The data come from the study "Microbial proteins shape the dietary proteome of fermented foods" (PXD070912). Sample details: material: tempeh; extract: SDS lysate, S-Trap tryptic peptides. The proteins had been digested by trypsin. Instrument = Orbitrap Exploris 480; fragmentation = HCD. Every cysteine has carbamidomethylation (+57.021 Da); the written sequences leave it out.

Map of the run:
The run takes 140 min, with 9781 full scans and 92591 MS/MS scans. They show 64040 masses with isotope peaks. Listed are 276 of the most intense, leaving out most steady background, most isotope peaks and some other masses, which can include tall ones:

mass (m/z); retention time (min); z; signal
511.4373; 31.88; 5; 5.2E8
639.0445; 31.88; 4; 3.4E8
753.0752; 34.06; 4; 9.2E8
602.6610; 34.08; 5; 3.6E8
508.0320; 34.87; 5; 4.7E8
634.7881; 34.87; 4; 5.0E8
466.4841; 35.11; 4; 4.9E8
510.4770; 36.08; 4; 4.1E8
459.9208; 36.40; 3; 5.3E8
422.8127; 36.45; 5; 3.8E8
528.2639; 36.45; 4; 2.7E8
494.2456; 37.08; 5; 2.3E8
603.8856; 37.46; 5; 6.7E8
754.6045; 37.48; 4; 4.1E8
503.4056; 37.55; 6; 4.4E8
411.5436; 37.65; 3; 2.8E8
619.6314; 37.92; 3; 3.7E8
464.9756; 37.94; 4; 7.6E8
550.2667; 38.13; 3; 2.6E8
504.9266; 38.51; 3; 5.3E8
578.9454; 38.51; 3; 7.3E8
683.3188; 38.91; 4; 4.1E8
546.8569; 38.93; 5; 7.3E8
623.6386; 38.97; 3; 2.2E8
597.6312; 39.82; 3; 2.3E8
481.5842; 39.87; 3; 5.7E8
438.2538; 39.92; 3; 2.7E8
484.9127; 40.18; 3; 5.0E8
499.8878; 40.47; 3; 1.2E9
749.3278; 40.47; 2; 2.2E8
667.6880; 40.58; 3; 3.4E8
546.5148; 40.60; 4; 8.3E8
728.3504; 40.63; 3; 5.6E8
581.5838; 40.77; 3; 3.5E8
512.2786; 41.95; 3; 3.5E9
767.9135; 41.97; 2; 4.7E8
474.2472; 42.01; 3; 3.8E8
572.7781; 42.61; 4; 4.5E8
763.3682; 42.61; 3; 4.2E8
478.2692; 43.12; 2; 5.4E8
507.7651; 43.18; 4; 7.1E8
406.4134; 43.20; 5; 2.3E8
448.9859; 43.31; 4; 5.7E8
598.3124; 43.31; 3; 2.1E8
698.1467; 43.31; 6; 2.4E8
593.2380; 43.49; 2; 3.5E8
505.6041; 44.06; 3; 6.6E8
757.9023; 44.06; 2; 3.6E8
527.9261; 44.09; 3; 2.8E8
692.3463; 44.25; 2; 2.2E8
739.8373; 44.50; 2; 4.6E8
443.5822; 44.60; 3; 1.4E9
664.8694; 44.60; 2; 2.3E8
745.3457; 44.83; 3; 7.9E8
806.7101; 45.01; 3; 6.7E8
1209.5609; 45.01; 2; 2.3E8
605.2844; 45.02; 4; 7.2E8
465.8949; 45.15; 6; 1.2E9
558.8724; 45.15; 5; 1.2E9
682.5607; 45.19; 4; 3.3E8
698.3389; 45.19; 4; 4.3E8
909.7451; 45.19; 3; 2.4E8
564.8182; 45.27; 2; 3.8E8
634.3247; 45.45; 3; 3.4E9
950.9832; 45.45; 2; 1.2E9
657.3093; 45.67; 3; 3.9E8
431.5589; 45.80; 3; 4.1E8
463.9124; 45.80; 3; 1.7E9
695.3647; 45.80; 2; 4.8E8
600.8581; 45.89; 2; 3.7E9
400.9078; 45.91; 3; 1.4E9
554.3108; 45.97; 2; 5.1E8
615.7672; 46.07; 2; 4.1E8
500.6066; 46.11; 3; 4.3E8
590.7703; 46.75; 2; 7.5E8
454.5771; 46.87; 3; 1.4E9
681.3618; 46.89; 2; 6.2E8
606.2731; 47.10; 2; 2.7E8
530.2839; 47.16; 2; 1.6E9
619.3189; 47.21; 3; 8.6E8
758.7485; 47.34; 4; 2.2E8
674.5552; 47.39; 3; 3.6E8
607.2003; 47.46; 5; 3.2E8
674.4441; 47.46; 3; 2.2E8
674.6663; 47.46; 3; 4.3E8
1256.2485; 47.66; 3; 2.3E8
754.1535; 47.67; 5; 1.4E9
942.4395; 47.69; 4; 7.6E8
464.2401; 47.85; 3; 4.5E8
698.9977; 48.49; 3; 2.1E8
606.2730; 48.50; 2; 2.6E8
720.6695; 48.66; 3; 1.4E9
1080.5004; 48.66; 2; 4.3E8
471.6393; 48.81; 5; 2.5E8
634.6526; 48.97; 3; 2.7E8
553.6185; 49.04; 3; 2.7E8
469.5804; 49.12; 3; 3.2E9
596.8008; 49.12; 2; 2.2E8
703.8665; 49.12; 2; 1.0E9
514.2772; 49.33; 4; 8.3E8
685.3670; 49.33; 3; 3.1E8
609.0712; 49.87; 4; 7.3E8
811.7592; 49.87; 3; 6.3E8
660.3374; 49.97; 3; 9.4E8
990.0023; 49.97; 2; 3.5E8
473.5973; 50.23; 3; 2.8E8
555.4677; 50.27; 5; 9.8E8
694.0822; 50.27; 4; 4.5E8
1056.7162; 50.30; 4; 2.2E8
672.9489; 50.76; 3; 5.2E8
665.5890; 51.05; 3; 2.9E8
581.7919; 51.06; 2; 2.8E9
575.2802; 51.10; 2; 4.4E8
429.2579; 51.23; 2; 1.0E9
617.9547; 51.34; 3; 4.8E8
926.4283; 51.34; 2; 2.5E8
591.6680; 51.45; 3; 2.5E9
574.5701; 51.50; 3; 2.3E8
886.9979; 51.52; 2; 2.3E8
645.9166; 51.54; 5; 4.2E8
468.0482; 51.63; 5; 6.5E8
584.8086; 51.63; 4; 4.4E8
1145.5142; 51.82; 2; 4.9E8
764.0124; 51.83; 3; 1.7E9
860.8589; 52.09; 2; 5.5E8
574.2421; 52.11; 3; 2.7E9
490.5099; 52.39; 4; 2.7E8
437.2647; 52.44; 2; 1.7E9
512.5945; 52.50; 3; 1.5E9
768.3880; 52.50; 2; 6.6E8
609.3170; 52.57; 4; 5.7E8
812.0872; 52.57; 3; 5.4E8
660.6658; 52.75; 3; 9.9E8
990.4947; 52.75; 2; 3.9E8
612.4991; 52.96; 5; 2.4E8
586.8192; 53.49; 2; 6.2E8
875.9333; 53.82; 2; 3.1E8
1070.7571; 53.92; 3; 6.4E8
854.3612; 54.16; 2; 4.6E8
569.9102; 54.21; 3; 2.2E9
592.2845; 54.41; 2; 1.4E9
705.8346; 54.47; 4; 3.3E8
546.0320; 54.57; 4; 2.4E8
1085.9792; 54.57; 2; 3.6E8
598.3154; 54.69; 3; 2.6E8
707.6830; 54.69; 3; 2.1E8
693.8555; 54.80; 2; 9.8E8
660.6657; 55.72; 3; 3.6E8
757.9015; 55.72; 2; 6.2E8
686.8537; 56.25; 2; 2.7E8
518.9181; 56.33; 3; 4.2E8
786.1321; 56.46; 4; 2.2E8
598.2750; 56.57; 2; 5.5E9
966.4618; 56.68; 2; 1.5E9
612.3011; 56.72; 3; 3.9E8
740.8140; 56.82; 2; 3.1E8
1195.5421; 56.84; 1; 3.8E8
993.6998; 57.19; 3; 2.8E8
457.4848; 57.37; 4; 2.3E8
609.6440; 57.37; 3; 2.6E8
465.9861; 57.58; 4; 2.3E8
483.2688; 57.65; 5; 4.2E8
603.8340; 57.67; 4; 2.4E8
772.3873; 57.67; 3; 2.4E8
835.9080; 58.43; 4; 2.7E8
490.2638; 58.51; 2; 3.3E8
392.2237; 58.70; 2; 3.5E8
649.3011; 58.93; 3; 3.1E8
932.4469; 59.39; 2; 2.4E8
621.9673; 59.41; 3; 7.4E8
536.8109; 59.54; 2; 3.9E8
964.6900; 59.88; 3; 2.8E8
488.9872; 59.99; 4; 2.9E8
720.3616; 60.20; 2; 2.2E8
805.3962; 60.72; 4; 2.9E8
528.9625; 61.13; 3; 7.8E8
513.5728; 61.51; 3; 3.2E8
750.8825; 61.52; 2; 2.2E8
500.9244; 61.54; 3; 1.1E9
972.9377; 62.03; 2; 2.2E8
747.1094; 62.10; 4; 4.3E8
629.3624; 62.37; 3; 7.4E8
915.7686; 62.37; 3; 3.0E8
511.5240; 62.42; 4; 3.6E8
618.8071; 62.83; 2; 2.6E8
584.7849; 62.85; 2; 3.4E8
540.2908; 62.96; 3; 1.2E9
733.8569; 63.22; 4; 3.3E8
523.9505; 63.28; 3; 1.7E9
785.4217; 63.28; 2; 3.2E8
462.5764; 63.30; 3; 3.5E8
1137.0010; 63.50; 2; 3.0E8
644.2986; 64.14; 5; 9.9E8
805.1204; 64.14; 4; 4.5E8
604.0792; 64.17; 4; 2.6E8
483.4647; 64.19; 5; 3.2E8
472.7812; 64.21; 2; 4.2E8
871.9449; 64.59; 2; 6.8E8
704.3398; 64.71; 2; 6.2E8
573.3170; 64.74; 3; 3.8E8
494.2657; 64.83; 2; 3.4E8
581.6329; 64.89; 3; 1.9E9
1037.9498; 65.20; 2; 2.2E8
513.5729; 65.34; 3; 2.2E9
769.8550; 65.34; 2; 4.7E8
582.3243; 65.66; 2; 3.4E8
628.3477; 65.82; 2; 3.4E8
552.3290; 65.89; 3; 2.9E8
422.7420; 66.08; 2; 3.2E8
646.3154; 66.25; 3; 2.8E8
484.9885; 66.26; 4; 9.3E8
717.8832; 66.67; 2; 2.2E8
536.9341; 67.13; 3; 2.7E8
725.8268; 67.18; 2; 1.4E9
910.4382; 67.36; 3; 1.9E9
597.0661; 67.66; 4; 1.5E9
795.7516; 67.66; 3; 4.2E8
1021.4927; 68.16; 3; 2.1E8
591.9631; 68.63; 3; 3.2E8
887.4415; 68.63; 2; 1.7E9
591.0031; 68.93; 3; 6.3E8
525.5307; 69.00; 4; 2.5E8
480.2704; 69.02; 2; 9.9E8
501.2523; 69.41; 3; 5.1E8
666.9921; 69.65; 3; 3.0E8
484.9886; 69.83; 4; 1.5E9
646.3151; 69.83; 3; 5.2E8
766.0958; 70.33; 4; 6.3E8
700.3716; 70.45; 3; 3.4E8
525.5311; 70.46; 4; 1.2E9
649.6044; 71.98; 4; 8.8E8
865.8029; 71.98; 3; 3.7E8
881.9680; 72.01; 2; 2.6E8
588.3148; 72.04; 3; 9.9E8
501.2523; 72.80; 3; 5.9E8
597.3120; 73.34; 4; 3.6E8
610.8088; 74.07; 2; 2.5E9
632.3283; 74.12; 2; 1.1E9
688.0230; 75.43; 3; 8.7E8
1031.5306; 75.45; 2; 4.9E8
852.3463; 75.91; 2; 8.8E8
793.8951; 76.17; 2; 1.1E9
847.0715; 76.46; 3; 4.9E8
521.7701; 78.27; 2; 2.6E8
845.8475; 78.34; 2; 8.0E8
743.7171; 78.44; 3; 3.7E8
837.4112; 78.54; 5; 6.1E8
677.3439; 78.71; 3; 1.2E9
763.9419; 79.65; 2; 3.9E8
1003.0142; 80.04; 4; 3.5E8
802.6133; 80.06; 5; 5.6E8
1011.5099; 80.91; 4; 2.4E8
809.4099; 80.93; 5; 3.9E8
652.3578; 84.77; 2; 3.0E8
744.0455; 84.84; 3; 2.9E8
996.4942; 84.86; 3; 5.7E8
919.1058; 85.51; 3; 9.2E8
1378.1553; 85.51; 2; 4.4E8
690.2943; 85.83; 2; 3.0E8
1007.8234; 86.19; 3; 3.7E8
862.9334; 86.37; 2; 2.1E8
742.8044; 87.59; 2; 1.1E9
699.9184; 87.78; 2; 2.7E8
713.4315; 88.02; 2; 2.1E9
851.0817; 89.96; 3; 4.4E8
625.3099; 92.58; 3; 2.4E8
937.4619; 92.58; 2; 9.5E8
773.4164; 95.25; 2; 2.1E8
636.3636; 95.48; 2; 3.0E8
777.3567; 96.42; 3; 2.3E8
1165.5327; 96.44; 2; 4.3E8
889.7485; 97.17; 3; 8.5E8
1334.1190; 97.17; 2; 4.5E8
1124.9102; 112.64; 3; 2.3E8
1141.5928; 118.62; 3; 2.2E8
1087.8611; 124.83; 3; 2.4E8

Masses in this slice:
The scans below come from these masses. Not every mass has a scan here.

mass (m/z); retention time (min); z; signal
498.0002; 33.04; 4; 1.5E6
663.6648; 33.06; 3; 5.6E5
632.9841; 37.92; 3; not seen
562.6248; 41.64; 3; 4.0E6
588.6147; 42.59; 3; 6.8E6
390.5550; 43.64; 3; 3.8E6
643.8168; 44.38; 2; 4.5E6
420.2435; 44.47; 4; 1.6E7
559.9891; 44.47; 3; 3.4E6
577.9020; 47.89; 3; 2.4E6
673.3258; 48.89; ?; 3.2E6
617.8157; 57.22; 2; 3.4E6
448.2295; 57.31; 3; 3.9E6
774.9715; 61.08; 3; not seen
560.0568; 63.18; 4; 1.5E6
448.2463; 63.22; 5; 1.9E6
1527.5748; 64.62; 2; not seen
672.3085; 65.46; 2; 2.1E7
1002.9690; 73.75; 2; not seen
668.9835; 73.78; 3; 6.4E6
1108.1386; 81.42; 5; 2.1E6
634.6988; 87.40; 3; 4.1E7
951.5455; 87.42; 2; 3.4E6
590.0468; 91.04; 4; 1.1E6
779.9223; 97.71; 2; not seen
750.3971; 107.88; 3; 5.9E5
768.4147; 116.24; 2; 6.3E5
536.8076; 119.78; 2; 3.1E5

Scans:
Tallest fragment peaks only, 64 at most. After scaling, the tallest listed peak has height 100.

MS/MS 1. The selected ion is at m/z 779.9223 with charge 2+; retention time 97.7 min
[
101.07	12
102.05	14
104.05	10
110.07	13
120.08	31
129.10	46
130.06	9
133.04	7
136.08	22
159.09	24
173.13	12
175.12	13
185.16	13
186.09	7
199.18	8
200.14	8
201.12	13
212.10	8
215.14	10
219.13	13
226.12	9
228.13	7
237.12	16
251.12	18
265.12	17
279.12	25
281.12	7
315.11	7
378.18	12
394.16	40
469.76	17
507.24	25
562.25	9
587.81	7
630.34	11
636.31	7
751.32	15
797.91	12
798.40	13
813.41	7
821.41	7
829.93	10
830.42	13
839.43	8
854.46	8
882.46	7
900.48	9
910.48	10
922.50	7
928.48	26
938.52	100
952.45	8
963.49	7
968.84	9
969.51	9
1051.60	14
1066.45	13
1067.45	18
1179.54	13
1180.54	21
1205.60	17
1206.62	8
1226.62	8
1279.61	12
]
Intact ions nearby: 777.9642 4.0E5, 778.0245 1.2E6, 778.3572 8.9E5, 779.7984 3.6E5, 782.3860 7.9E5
What each peak is: none
Candidate: unidentified

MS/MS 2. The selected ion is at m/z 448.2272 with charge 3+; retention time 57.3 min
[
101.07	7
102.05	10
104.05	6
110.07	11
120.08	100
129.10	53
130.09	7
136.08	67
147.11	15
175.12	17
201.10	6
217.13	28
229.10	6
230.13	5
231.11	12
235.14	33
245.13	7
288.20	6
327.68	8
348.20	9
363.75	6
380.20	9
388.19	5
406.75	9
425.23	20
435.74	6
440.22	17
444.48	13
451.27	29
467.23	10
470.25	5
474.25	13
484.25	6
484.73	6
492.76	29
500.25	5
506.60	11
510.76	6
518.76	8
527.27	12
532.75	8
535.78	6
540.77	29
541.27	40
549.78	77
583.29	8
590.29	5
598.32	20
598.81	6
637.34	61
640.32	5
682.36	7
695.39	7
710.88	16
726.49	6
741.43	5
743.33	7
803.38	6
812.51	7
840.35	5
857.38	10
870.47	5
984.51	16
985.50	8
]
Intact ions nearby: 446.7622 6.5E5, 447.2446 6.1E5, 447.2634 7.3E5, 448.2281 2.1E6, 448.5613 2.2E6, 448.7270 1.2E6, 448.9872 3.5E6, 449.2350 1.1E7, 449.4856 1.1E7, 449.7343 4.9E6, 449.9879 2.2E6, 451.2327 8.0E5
What each peak is: imm(M) 104.05; imm(H) 110.07; imm(F) 120.08; y1-H2O 129.10; y1-NH3 130.09; imm(Y) 136.08; y1 147.11; a2 235.14; b2-H2O 245.13; b4 467.23; y10 2+ 540.77; y5 583.29; y11 2+ 590.29; y6 682.36
Candidate: YVFGGHVAAYMK
Confidence in the match: 99%

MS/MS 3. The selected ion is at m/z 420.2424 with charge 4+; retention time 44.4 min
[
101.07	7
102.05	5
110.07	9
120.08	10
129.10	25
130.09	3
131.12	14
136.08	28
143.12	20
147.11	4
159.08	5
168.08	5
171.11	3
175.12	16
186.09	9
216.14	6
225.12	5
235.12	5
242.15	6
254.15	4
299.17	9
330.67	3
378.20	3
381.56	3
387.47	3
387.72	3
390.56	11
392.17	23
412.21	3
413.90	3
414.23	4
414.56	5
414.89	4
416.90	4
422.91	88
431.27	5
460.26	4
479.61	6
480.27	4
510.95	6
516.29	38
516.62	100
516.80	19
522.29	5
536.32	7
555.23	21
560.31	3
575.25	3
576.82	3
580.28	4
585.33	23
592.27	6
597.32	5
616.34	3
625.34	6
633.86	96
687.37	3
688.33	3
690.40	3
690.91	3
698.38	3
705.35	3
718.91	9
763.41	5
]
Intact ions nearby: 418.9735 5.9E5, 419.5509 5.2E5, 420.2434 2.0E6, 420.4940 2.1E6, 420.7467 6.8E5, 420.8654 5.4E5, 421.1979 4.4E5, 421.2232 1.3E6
What each peak is: imm(Q) 101.07; imm(E) 102.05; imm(H) 110.07; imm(Y) 136.08; int GI-CO 143.12; int GI 171.11; y1 175.12; int QG 186.09; b2-NH3 225.12; int PH 235.12; b2 242.15; b3 299.17; y9 3+ 390.56; y10 3+ 422.91; y7 2+ 460.26; y12 3+ 479.61; y8 2+ 516.80; y13 3+ 522.29; y9-NH3 2+ 576.82; y9 2+ 585.33; y10-NH3 2+ 625.34; y10 2+ 633.86; y11 2+ 690.40; y11 2+ iso1 690.91; y12 2+ 718.91; y6 763.41
Candidate: IQGIPHLRPAEYKR
Confidence in the match: 99%

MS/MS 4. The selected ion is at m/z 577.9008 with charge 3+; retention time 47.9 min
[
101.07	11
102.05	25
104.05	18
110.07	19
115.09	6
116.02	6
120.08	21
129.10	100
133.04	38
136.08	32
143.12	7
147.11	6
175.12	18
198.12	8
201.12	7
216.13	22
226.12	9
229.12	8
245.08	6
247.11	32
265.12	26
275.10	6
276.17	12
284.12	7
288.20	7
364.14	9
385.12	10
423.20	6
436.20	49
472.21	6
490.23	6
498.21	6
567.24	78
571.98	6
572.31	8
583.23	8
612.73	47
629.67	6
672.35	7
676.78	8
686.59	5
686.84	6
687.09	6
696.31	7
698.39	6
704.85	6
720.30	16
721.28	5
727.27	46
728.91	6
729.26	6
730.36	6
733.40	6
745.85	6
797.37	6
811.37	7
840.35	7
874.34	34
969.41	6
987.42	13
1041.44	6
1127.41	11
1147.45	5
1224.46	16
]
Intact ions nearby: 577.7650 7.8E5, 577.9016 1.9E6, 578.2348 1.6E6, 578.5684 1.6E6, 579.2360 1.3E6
What each peak is: none
Candidate: no peptide assigned

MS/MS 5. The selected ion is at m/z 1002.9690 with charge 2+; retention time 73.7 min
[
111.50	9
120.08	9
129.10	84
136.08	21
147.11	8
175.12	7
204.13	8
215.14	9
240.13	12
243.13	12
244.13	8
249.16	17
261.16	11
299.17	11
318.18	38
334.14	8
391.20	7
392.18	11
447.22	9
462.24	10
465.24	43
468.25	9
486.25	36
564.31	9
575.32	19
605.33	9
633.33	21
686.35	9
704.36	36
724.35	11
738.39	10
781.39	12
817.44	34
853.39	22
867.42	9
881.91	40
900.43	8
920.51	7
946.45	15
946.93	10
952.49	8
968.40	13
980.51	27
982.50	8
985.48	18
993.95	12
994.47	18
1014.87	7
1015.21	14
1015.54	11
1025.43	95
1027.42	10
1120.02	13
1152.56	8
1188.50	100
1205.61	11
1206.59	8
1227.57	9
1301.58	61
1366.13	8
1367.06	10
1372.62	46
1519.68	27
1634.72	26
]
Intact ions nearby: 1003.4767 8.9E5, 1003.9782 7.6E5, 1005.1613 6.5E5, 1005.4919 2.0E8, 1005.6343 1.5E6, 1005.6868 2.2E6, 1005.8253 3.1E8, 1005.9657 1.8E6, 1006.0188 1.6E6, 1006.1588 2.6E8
What each peak is: imm(F) 120.08; y1-H2O 129.10; imm(Y) 136.08; y1 147.11; y2 204.13; a2 215.14; b2 243.13; y3-NH3 244.13; y3 261.16; y4 318.18; int DFA 334.14; int KDF 391.20; int DFAL 447.22; int KDFA 462.24; y5 465.24; b4-H2O 468.25; b4 486.25; y6 564.31; a5 605.33; b5 633.33; b6-H2O 686.35; b6 704.36; b7 817.44; y8 853.39; y16 2+ 881.91; y9 968.40; b8 980.51; y10 1025.43; b10 1152.56; y11 1188.50; y12 1301.58; y13 1372.62; y14 1519.68; y15 1634.72
Candidate: IEKDFALYGDECVFGGGK
Confidence in the match: 99%

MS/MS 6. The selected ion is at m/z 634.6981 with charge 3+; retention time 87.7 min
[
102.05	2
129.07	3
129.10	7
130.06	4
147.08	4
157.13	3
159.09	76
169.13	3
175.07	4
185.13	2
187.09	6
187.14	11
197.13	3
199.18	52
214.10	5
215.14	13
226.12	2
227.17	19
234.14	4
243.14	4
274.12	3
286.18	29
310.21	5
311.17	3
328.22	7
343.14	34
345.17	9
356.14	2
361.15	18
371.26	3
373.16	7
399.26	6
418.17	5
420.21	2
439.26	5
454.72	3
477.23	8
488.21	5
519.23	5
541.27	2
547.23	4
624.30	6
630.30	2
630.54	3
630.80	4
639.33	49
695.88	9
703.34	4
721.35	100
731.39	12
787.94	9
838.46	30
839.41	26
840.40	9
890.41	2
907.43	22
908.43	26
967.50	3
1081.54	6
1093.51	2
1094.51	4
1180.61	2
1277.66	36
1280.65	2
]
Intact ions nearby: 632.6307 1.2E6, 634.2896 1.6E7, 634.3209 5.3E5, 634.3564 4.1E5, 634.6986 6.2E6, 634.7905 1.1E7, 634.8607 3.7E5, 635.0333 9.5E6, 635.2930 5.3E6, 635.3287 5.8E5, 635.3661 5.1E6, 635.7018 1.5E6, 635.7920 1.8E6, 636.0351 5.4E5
What each peak is: imm(E) 102.05; a2 199.18; b2 227.17; int TLA 286.18; b3-H2O 310.21; int PVN 311.17; b3 328.22; int ITLA 399.26; y7 2+ 420.21; int PVNK 439.26; y9 2+ 541.27; y11 2+ 639.33; y12 2+ 695.88; y13 2+ 731.39; y14 2+ 787.94; y15 2+ 838.46; y8 967.50; y9 1081.54; y10 1180.61; y11 1277.66
Candidate: LITLAIPVNKPGRFESF
Confidence in the match: 99%

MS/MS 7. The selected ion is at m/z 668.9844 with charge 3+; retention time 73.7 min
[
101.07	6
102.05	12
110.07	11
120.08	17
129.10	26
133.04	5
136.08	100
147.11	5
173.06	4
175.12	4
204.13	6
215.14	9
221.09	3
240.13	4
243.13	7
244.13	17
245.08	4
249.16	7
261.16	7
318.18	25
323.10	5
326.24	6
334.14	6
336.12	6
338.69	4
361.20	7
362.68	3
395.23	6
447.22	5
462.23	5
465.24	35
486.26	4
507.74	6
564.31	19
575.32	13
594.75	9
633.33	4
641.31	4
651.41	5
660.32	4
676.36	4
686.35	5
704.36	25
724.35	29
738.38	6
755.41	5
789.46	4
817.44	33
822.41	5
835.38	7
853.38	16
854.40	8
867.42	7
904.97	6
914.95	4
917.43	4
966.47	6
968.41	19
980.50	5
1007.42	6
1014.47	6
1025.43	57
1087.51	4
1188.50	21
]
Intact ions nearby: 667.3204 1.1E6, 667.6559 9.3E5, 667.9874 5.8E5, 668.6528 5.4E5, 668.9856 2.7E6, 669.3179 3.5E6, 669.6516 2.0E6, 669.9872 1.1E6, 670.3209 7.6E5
Same neutral mass as scan 5, in a different charge state and at about the same time. Shared peaks include that scan's y3, y4, y5, y6, y8, y9, y10 and y11.
What each peak is: imm(E) 102.05; imm(F) 120.08; y1-H2O 129.10; imm(C(cam)) 133.04; imm(Y) 136.08; y1 147.11; int GD 173.06; y2 204.13; a2 215.14; int YG 221.09; b2 243.13; y3-NH3 244.13; int DE 245.08; y3 261.16; y4 318.18; int DFA 334.14; int YGD 336.12; y7 2+ 362.68; int DFAL 447.22; int KDFA 462.23; y5 465.24; b4 486.26; y6 564.31; y11 2+ 594.75; b6-H2O 686.35; b6 704.36; y7 724.35; b7 817.44; y8-H2O 835.38; y8 853.38; y9 968.41; b8 980.50; y10-H2O 1007.42; y10 1025.43; y11 1188.50
Candidate: IEKDFALYGDECVFGGGK
Confidence in the match: 99%

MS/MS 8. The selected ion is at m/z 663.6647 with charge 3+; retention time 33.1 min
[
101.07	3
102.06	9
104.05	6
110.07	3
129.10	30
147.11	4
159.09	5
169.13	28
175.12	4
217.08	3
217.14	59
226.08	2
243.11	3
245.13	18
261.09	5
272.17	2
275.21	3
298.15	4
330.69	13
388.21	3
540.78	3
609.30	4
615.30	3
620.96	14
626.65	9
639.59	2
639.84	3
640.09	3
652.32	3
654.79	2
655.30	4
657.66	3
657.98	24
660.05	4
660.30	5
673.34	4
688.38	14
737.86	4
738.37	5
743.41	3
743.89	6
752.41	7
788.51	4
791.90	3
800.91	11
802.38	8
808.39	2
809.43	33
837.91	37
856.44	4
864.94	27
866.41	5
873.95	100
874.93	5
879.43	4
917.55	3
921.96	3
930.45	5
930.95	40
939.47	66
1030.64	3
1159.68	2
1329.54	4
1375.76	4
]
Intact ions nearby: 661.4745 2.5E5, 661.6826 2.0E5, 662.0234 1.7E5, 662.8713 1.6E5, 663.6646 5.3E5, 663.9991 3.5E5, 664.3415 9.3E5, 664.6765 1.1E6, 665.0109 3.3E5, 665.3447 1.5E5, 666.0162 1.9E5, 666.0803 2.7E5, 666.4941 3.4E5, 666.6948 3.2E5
What each peak is: imm(Q) 101.07; imm(E) 102.06; imm(W) 159.09; y1 175.12; b2-NH3 298.15; y10 2+ 609.30; y15 3+ 620.96; precursor-H2O 3+ 657.66; precursor-NH3 3+ 657.98; y11 2+ 673.34; y12 2+ 737.86; y12 2+ iso1 738.37; y13 2+ 802.38; y14 2+ 837.91; y15 2+ 930.95
Candidate: KWAEEKAEREQEQATR
Confidence in the match: 90%

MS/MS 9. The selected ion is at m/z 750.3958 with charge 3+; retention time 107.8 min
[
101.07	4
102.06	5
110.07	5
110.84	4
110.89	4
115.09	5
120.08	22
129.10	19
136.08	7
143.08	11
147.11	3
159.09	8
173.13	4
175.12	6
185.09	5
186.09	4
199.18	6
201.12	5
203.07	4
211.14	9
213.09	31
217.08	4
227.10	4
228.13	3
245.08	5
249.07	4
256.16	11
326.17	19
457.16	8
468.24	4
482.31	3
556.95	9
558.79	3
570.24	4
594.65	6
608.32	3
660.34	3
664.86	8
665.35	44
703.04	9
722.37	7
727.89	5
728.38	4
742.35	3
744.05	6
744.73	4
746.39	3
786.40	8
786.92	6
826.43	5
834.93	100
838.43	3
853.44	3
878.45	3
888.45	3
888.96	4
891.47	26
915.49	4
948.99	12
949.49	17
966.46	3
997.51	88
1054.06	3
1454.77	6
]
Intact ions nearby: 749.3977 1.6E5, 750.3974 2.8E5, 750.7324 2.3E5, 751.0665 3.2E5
What each peak is: imm(Q) 101.07; imm(E) 102.06; a2 115.09; b2 143.08; y1 175.12; int PD-CO 185.09; int LP 211.14; int PD 213.09; int SE 217.08; b3 256.16; int LPD 326.17; b5 468.24; y4 482.31; y9 2+ 558.79; y10 2+ 608.32; y11 2+ 664.86; y17 3+ 665.35; y18 3+ 703.04; y12 2+ 722.37; precursor-NH3 3+ 744.73; y13 2+ 786.40; y14-NH3 2+ 826.43; y14 2+ 834.93; y15 2+ 891.47; y16 2+ 948.99; y16 2+ iso1 949.49; y17 2+ 997.51; y18 2+ 1054.06
Candidate: AALPDLPQDLVSEMMRPPLR
Confidence in the match: 99%

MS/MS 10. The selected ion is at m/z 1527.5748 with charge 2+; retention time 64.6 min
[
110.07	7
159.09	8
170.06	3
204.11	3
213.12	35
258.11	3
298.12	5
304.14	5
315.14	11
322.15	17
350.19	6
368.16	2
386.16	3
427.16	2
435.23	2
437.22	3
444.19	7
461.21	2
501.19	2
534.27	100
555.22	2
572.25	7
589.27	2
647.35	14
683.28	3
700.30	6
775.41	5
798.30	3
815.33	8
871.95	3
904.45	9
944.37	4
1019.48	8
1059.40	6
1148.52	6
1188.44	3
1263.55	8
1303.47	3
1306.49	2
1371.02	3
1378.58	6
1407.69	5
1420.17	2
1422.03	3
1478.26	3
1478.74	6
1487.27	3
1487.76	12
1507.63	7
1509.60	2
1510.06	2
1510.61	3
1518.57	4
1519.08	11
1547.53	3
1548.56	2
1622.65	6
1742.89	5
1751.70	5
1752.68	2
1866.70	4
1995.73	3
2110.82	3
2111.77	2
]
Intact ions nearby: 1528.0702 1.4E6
What each peak is: imm(H) 110.07; imm(W) 159.09; y2 213.12; int QE 258.11; b2-NH3 298.12; int PSH-H2O 304.14; b2 315.14; int PSH 322.15; y3 350.19; int QEQ-H2O 368.16; int QEQ 386.16; b3-NH3 427.16; int IPSH 435.23; y4 437.22; b3 444.19; int EQQD 501.19; y5 534.27; b4-NH3 555.22; b4 572.25; y6 647.35; b5-NH3 683.28; b5 700.30; y7 775.41; b6-NH3 798.30; b6 815.33; y8 904.45; b7 944.37; y9 1019.48; b8 1059.40; y10 1148.52; b9 1188.44; y11 1263.55; b10 1303.47; y12 1378.58; y13 1507.63; precursor-H2O 2+ 1518.57; precursor-NH3 2+ 1519.08; b12 1547.53; y14 1622.65; y15 1751.70; y16 1866.70; y17 1995.73
Candidate: WQEQQDEDEDEDEDDEDEQIPSHPP
Confidence in the match: 99%

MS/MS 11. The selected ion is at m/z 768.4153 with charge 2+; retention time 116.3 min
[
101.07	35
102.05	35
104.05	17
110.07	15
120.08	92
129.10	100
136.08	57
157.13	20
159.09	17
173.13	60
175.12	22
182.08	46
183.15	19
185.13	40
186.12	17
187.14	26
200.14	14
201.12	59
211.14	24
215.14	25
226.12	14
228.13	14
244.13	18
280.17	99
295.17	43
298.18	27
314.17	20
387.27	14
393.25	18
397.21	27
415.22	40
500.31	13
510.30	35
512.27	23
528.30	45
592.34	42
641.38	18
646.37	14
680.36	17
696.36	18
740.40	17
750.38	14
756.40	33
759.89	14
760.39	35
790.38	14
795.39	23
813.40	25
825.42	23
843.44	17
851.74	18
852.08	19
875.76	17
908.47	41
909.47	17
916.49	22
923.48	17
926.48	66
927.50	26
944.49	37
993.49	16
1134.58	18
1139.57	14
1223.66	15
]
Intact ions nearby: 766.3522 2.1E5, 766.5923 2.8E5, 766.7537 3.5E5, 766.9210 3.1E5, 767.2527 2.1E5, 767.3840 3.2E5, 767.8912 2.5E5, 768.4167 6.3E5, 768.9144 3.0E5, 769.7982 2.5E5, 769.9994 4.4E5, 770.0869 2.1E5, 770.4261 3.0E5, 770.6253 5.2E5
What each peak is: imm(E) 102.05; imm(Y) 136.08; a2 157.13; y1 182.08; b2 185.13; int PLS-H2O 280.17; y2 295.17; int PLS 298.18; b3 314.17; b4-H2O 397.21; b4 415.22; a5 500.31; b5-H2O 510.30; b5 528.30; y5 592.34; b6 641.38; b8 843.44; b9-H2O 926.48; b9 944.49; b12-H2O 1223.66
Candidate: IAETILDSTPLSIY
Confidence in the match: 99%

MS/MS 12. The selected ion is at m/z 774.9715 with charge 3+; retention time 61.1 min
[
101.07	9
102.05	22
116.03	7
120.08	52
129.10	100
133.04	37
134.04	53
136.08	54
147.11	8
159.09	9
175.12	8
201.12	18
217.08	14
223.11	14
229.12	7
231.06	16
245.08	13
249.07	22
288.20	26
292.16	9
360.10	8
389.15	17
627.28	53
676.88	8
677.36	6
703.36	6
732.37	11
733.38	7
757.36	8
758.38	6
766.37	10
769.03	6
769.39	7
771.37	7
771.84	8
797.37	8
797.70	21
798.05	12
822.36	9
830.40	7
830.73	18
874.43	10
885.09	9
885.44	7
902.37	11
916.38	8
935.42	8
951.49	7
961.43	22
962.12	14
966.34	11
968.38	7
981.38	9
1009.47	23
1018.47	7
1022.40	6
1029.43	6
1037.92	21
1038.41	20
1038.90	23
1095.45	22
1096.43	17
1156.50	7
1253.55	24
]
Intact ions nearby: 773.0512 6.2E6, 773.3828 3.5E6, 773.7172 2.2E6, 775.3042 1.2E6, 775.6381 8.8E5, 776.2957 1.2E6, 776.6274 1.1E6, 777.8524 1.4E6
What each peak is: imm(Q) 101.07; imm(C(cam)) 133.04; y1 175.12; a2 201.12; b2 229.12; y2 288.20; b3 389.15; y10 2+ 627.28; y13 2+ 771.84; y14 2+ 822.36; y15 2+ 902.37; y17-H2O 2+ 1038.90; y18-H2O 2+ 1095.45; y9 1156.50; y10 1253.55
Candidate: DLCMCTASMPPQCHCADIR
Confidence in the match: 90%

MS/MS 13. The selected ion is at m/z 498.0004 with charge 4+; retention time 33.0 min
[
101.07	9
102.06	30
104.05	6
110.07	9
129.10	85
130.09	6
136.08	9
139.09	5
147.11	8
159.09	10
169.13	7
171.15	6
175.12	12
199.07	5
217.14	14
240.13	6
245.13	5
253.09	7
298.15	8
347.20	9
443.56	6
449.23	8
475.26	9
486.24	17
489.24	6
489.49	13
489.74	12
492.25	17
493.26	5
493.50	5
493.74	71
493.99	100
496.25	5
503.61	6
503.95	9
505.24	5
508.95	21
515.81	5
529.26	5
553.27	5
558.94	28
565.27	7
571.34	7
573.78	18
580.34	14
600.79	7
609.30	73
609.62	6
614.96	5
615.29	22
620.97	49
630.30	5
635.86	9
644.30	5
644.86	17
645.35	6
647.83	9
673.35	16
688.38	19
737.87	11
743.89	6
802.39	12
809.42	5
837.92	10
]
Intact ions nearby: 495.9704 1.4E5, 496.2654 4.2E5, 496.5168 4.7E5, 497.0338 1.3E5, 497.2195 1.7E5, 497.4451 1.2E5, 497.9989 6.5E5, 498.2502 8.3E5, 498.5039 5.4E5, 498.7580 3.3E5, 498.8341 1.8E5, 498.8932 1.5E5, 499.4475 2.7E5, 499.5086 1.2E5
Same neutral mass as scan 8, at another charge and at about the same time. The peaks in common include scan 8's y1, y10 2+, y11 2+, y12 2+, y13 2+ and y15 3+.
What each peak is: imm(Q) 101.07; imm(E) 102.06; imm(W) 159.09; y1 175.12; b2-NH3 298.15; y3 347.20; y11 3+ 449.23; y4 475.26; y12 3+ 492.25; precursor-H2O 4+ 493.50; precursor-NH3 4+ 493.74; precursor-NH3 4+ iso1 493.99; y14 3+ 558.94; y9 2+ 573.78; y10-NH3 2+ 600.79; y10 2+ 609.30; y15 3+ 620.97; b5 644.30; y11 2+ 673.35; y12 2+ 737.87; y13 2+ 802.39
Candidate: KWAEEKAEREQEQATR
Confidence in the match: 99%

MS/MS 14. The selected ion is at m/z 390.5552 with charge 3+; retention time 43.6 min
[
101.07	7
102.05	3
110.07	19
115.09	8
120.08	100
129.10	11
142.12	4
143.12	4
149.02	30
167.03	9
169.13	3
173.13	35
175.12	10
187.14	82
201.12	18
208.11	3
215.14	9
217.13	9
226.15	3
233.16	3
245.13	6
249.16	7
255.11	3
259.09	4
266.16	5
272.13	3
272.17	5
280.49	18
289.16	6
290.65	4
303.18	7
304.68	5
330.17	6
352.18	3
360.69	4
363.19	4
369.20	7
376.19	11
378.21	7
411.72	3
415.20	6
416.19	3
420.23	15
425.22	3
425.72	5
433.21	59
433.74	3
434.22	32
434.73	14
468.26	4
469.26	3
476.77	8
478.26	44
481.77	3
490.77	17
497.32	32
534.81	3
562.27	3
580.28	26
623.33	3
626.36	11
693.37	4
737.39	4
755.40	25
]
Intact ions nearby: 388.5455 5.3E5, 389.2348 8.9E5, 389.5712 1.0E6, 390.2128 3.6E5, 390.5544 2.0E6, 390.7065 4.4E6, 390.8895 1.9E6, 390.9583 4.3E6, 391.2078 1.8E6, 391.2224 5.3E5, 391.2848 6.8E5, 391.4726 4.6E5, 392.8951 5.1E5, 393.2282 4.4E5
What each peak is: imm(E) 102.05; y1 175.12; a2 187.14; b2 215.14; y4 2+ 249.16; y2 272.17; y5-H2O 2+ 304.68; int SLE 330.17; y6-H2O 2+ 369.20; y6 2+ 378.21; y8-H2O 2+ 469.26; y8 2+ 478.26; y4 497.32; y9 2+ 534.81; y5 626.36; y6-H2O 737.39; y6 755.40
Candidate: TISLEEPKPR
Confidence in the match: 99%
Looks chimeric with: HKNKNPFLFGSNR, 4+, precursor 390.46. Ions: b2 266.16; y2 289.16; y3 376.19; y4 433.21; y5 580.28; y6 693.37

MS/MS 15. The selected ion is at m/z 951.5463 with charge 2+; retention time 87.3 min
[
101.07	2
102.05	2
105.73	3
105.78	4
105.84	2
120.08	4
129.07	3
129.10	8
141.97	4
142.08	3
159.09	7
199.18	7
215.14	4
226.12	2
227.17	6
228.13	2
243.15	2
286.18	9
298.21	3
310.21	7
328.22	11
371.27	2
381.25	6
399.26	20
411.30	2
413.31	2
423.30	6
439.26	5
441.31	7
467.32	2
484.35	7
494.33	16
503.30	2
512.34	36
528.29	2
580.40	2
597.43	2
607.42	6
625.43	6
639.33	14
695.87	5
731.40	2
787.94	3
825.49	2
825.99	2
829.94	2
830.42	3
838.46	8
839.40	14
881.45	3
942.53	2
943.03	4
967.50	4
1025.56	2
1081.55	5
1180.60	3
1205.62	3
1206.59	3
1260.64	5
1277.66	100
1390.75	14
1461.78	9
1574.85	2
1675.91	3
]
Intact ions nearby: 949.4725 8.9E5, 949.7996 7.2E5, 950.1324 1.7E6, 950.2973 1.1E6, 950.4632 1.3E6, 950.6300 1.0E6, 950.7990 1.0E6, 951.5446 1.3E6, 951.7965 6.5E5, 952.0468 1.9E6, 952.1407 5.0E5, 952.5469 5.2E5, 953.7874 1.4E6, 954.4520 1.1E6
Same neutral mass as scan 6, in a different charge state and at about the same time. Recurring here: scan 6's y9, y10, y11, y11 2+, y12 2+, y13 2+, y14 2+ and y15 2+.
What each peak is: imm(E) 102.05; imm(F) 120.08; a2 199.18; int IT 215.14; b2 227.17; int NK 243.15; int TLA 286.18; int LAI 298.21; b3-H2O 310.21; b3 328.22; int AIPV 381.25; int ITLA 399.26; a4 413.31; b4-H2O 423.30; int PVNK 439.26; b4 441.31; a5 484.35; b5-H2O 494.33; b5 512.34; a6 597.43; b6-H2O 607.42; b6 625.43; y11 2+ 639.33; y12 2+ 695.87; y13 2+ 731.40; y14 2+ 787.94; b15 2+ 825.49; b15 2+ iso1 825.99; y15 2+ 838.46; y7 839.40; precursor-H2O 2+ 942.53; precursor-NH3 2+ 943.03; y8 967.50; y9 1081.55; y10 1180.60; y11-NH3 1260.64; y11 1277.66; y12 1390.75; y13 1461.78; y14 1574.85; y15 1675.91
Candidate: LITLAIPVNKPGRFESF
Confidence in the match: 99%

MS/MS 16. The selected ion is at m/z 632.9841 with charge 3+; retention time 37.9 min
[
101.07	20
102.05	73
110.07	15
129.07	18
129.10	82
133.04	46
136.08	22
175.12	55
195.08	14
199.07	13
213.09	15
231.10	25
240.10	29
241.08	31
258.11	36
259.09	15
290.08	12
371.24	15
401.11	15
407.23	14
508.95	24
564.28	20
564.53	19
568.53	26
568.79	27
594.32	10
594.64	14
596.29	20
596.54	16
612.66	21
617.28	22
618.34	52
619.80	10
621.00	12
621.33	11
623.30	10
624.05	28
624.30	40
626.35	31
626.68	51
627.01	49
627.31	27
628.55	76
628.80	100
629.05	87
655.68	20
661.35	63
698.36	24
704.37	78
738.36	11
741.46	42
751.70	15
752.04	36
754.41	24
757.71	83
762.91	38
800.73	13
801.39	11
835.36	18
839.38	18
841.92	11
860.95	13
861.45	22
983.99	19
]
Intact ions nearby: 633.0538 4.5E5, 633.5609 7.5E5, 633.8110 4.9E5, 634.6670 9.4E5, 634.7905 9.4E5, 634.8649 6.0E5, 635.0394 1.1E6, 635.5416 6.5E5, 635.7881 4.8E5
What each peak is: a1 101.07; imm(E) 102.05; y1-H2O 129.10; b2-NH3 240.10; y6 2+ 371.24; precursor-NH3 3+ 627.31; y6 741.46
Candidate: QQEQQQEEQPLEVRK
Confidence in the match: 55%

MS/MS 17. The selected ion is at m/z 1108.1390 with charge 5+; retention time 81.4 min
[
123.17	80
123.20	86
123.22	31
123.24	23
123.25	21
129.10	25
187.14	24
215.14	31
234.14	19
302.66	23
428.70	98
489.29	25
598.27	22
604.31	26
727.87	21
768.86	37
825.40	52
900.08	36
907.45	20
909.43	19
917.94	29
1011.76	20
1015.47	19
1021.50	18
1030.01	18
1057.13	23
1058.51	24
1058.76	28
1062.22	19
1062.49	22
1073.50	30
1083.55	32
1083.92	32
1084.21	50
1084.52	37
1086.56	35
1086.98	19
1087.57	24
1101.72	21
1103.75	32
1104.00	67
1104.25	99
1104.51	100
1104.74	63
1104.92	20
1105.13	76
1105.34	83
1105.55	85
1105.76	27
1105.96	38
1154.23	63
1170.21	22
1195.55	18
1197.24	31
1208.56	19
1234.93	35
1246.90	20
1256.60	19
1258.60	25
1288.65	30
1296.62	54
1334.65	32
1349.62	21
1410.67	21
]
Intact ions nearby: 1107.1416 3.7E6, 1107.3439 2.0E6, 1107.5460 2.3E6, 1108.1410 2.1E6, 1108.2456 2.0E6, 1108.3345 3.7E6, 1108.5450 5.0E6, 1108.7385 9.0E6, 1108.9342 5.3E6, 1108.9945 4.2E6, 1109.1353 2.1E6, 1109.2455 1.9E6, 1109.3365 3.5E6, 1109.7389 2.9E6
What each peak is: none
Candidate: no peptide assigned

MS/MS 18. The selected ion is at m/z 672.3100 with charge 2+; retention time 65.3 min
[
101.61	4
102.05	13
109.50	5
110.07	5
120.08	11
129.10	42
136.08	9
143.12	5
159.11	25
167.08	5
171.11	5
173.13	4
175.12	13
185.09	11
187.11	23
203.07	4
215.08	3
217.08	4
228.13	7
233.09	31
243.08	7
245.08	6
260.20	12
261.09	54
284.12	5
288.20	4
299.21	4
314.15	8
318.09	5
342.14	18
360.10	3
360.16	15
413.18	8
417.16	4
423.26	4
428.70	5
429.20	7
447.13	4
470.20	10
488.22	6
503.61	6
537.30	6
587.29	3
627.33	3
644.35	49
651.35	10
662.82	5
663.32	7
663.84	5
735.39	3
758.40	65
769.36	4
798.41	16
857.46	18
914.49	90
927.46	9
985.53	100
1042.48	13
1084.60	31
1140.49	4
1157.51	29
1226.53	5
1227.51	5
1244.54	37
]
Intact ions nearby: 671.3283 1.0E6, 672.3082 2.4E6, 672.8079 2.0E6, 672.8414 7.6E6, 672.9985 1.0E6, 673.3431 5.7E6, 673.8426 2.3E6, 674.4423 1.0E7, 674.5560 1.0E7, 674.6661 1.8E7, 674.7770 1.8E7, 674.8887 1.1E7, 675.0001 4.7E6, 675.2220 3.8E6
What each peak is: imm(E) 102.05; imm(F) 120.08; imm(Y) 136.08; a2 159.11; b2 187.11; y2 260.20; b3-H2O 284.12; int SDD 318.09; int DDE 360.10; b4 417.16; y3 423.26; int SDDE 447.13; y4 537.30; y5 651.35; y6 798.41; y7 927.46; y8 1042.48; y9-NH3 1140.49; y9 1157.51; y10-H2O 1226.53; y10-NH3 1227.51; y10 1244.54
Candidate: VSDDEFNNYKL
Confidence in the match: 99%

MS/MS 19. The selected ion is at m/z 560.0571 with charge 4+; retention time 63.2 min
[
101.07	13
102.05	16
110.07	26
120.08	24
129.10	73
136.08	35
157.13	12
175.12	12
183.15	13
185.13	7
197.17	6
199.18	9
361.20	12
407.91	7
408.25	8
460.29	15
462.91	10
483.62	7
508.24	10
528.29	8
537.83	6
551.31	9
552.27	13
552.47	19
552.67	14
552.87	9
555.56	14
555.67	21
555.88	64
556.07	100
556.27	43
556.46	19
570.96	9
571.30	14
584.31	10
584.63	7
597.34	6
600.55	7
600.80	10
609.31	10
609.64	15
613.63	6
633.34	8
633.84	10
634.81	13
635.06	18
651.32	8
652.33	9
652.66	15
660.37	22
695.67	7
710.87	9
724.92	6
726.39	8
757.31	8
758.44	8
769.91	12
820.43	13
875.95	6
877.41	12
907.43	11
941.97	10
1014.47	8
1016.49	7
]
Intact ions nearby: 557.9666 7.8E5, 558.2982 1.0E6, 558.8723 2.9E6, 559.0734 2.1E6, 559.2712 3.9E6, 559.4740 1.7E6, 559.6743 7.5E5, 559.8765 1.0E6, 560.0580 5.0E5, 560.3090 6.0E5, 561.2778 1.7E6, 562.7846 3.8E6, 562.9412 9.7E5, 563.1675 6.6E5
What each peak is: imm(Q) 101.07; imm(H) 110.07; imm(F) 120.08; y1 175.12; y10 3+ 407.91; y10 3+ iso1 408.25; y4 460.29; y9 2+ 537.83; precursor-H2O 4+ 555.56; y5 597.34; y11-NH3 2+ 660.37; y12 2+ 726.39; y13 2+ 769.91; y14 2+ 820.43; y15-NH3 2+ 875.95; y16 2+ 941.97; b9 1016.49
Candidate: KLLDQTSDDFHKVLHTAIR
Confidence in the match: 99%

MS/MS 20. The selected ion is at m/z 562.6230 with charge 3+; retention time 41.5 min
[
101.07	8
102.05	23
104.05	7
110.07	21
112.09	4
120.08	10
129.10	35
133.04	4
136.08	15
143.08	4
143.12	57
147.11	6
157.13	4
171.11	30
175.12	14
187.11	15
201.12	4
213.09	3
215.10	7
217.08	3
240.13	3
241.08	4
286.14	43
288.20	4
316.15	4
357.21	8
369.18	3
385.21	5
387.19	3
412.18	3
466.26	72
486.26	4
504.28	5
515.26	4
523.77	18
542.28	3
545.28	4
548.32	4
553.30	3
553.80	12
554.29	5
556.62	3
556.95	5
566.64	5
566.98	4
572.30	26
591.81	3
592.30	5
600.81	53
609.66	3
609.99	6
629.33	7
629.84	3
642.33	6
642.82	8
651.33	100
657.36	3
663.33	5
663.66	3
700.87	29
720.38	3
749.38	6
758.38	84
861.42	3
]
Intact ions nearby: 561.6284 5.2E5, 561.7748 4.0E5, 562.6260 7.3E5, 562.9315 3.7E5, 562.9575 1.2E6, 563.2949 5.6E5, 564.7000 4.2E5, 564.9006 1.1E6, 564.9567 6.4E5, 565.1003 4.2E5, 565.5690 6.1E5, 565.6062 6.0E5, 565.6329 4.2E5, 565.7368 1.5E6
What each peak is: imm(Q) 101.07; imm(R-NH3) 112.09; a2 143.12; b2 171.11; y1 175.12; int SV 187.11; int VT 201.12; int PD 213.09; int VD 215.10; b3 286.14; int DVT 316.15; a4 357.21; b4 385.21; y9 2+ 466.26; b5 486.26; y10-NH3 2+ 515.26; y10 2+ 523.77; precursor-H2O 3+ 556.62; precursor-NH3 3+ 556.95; y11 2+ 572.30; y12-H2O 2+ 591.81; y12-NH3 2+ 592.30; y12 2+ 600.81; y13-H2O 2+ 642.33; y13-NH3 2+ 642.82; y13 2+ 651.33; y14 2+ 700.87; y15-H2O 2+ 749.38; y15 2+ 758.38
Candidate: AVDVTGPDGASVQGTRR
Confidence in the match: 99%

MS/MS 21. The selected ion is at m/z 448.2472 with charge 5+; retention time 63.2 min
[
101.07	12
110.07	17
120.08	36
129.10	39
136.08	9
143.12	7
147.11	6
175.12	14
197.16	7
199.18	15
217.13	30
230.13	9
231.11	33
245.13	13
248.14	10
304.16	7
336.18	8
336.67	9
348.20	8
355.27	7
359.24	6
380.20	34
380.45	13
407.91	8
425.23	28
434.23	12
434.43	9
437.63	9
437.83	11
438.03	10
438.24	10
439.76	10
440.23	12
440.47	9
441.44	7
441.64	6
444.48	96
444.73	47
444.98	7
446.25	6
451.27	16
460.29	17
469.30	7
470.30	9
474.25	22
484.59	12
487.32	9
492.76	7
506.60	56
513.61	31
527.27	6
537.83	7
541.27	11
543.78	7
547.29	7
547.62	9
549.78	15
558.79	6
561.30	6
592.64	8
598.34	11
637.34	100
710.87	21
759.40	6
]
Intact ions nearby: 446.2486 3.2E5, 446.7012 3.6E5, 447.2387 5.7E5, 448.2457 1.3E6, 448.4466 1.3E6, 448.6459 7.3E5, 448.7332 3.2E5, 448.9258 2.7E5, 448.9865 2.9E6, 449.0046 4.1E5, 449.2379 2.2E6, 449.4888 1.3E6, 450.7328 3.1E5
Same neutral mass as scan 19, in a different charge state and at about the same time. The peaks in common include scan 19's y1, y4, y9 2+ and y10 3+.
What each peak is: imm(Q) 101.07; imm(H) 110.07; imm(F) 120.08; y1 175.12; b3 355.27; y3 359.24; y10 3+ 407.91; y11 3+ 446.25; y4 460.29; y8 2+ 469.30; b4 470.30; y12 3+ 484.59; y13 3+ 513.61; y9 2+ 537.83; y14 3+ 547.29; b14 3+ 547.62
Candidate: KLLDQTSDDFHKVLHTAIR
Confidence in the match: 99%

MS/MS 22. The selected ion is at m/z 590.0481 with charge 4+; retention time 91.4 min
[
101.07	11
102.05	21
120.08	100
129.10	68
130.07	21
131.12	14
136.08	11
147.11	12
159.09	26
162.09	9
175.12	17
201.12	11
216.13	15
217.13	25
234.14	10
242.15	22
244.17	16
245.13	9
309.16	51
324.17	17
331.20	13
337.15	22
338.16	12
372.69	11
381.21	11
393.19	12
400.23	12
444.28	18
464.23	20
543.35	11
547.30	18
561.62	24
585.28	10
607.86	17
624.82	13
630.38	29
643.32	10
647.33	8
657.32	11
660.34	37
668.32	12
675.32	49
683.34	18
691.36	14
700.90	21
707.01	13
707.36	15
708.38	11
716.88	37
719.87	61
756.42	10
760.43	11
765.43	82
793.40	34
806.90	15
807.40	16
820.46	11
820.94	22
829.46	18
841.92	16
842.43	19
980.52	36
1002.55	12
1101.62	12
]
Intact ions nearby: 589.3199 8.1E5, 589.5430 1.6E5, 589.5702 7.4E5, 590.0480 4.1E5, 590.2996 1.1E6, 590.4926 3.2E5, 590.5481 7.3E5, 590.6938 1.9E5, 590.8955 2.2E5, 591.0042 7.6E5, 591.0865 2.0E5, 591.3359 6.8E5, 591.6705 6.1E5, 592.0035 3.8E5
What each peak is: imm(Q) 101.07; imm(E) 102.05; imm(F) 120.08; y1-H2O 129.10; y1 147.11; imm(W) 159.09; b2 216.13; y2 234.14; b4 2+ 245.13; b5 2+ 338.16; y3 381.21; y15 3+ 561.62; a5 647.33; b5-H2O 657.32; b5 675.32; y12 2+ 691.36; y13 2+ 719.87; y14 2+ 793.40; y15 2+ 841.92; y15 2+ iso1 842.43; y8 980.52
Candidate: KSSWWPFGGESKPQFNIFSK
Confidence in the match: 99%
Looks chimeric with: SPDDERKQIVTVEGGLSVISPK, 4+, precursor 589.32. Ions: y2 244.17; y3 331.20; y4 444.28; y5 543.35; y6 630.38

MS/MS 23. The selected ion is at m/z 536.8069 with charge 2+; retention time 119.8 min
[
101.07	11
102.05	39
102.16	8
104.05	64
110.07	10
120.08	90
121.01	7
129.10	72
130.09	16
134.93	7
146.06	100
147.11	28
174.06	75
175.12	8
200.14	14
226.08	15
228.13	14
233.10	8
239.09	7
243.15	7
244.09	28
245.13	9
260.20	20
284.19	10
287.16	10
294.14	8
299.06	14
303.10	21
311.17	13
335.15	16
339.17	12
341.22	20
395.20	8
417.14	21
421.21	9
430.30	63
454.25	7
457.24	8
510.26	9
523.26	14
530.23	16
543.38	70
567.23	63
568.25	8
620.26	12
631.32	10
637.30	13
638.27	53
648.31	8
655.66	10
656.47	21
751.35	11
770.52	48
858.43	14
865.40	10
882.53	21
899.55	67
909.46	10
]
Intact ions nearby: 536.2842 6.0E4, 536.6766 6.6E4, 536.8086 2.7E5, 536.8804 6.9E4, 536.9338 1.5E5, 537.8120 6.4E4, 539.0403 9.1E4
What each peak is: imm(E) 102.05; imm(M) 104.05; y1-H2O 129.10; y1-NH3 130.09; a1 146.06; y1 147.11; b1 174.06; int NI-CO 200.14; int EN-H2O 226.08; int NI 228.13; int EN 244.09; y2 260.20; int ILG 284.19; b2 303.10; int NIL 341.22; b3 417.14; y4 430.30; b4 530.23; y5 543.38; y6 656.47; y7 770.52; y8-NH3 882.53; y8 899.55
Candidate: [Acetyl]-MENILGLIK
Confidence in the match: 99%

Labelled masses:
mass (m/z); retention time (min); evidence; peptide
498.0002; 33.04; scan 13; KWAEEKAEREQEQATR
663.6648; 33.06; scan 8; KWAEEKAEREQEQATR
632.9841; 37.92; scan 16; QQEQQQEEQPLEVRK (uncertain)
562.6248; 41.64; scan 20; AVDVTGPDGASVQGTRR
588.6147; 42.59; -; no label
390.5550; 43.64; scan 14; TISLEEPKPR
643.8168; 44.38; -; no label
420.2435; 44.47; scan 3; IQGIPHLRPAEYKR
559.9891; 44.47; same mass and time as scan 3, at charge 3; IQGIPHLRPAEYKR
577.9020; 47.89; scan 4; no label
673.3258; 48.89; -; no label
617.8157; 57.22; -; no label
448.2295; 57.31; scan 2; YVFGGHVAAYMK
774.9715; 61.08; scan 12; DLCMCTASMPPQCHCADIR
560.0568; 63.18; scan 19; KLLDQTSDDFHKVLHTAIR
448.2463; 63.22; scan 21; KLLDQTSDDFHKVLHTAIR
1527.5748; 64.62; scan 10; WQEQQDEDEDEDEDDEDEQIPSHPP
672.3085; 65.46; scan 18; VSDDEFNNYKL
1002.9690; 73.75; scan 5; IEKDFALYGDECVFGGGK
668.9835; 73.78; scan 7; IEKDFALYGDECVFGGGK
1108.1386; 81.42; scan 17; no label
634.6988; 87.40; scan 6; LITLAIPVNKPGRFESF
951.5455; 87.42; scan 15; LITLAIPVNKPGRFESF
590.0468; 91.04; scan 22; KSSWWPFGGESKPQFNIFSK
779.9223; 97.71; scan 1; no label
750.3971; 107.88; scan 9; AALPDLPQDLVSEMMRPPLR
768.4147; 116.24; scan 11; IAETILDSTPLSIY
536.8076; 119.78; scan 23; [Acetyl]-MENILGLIK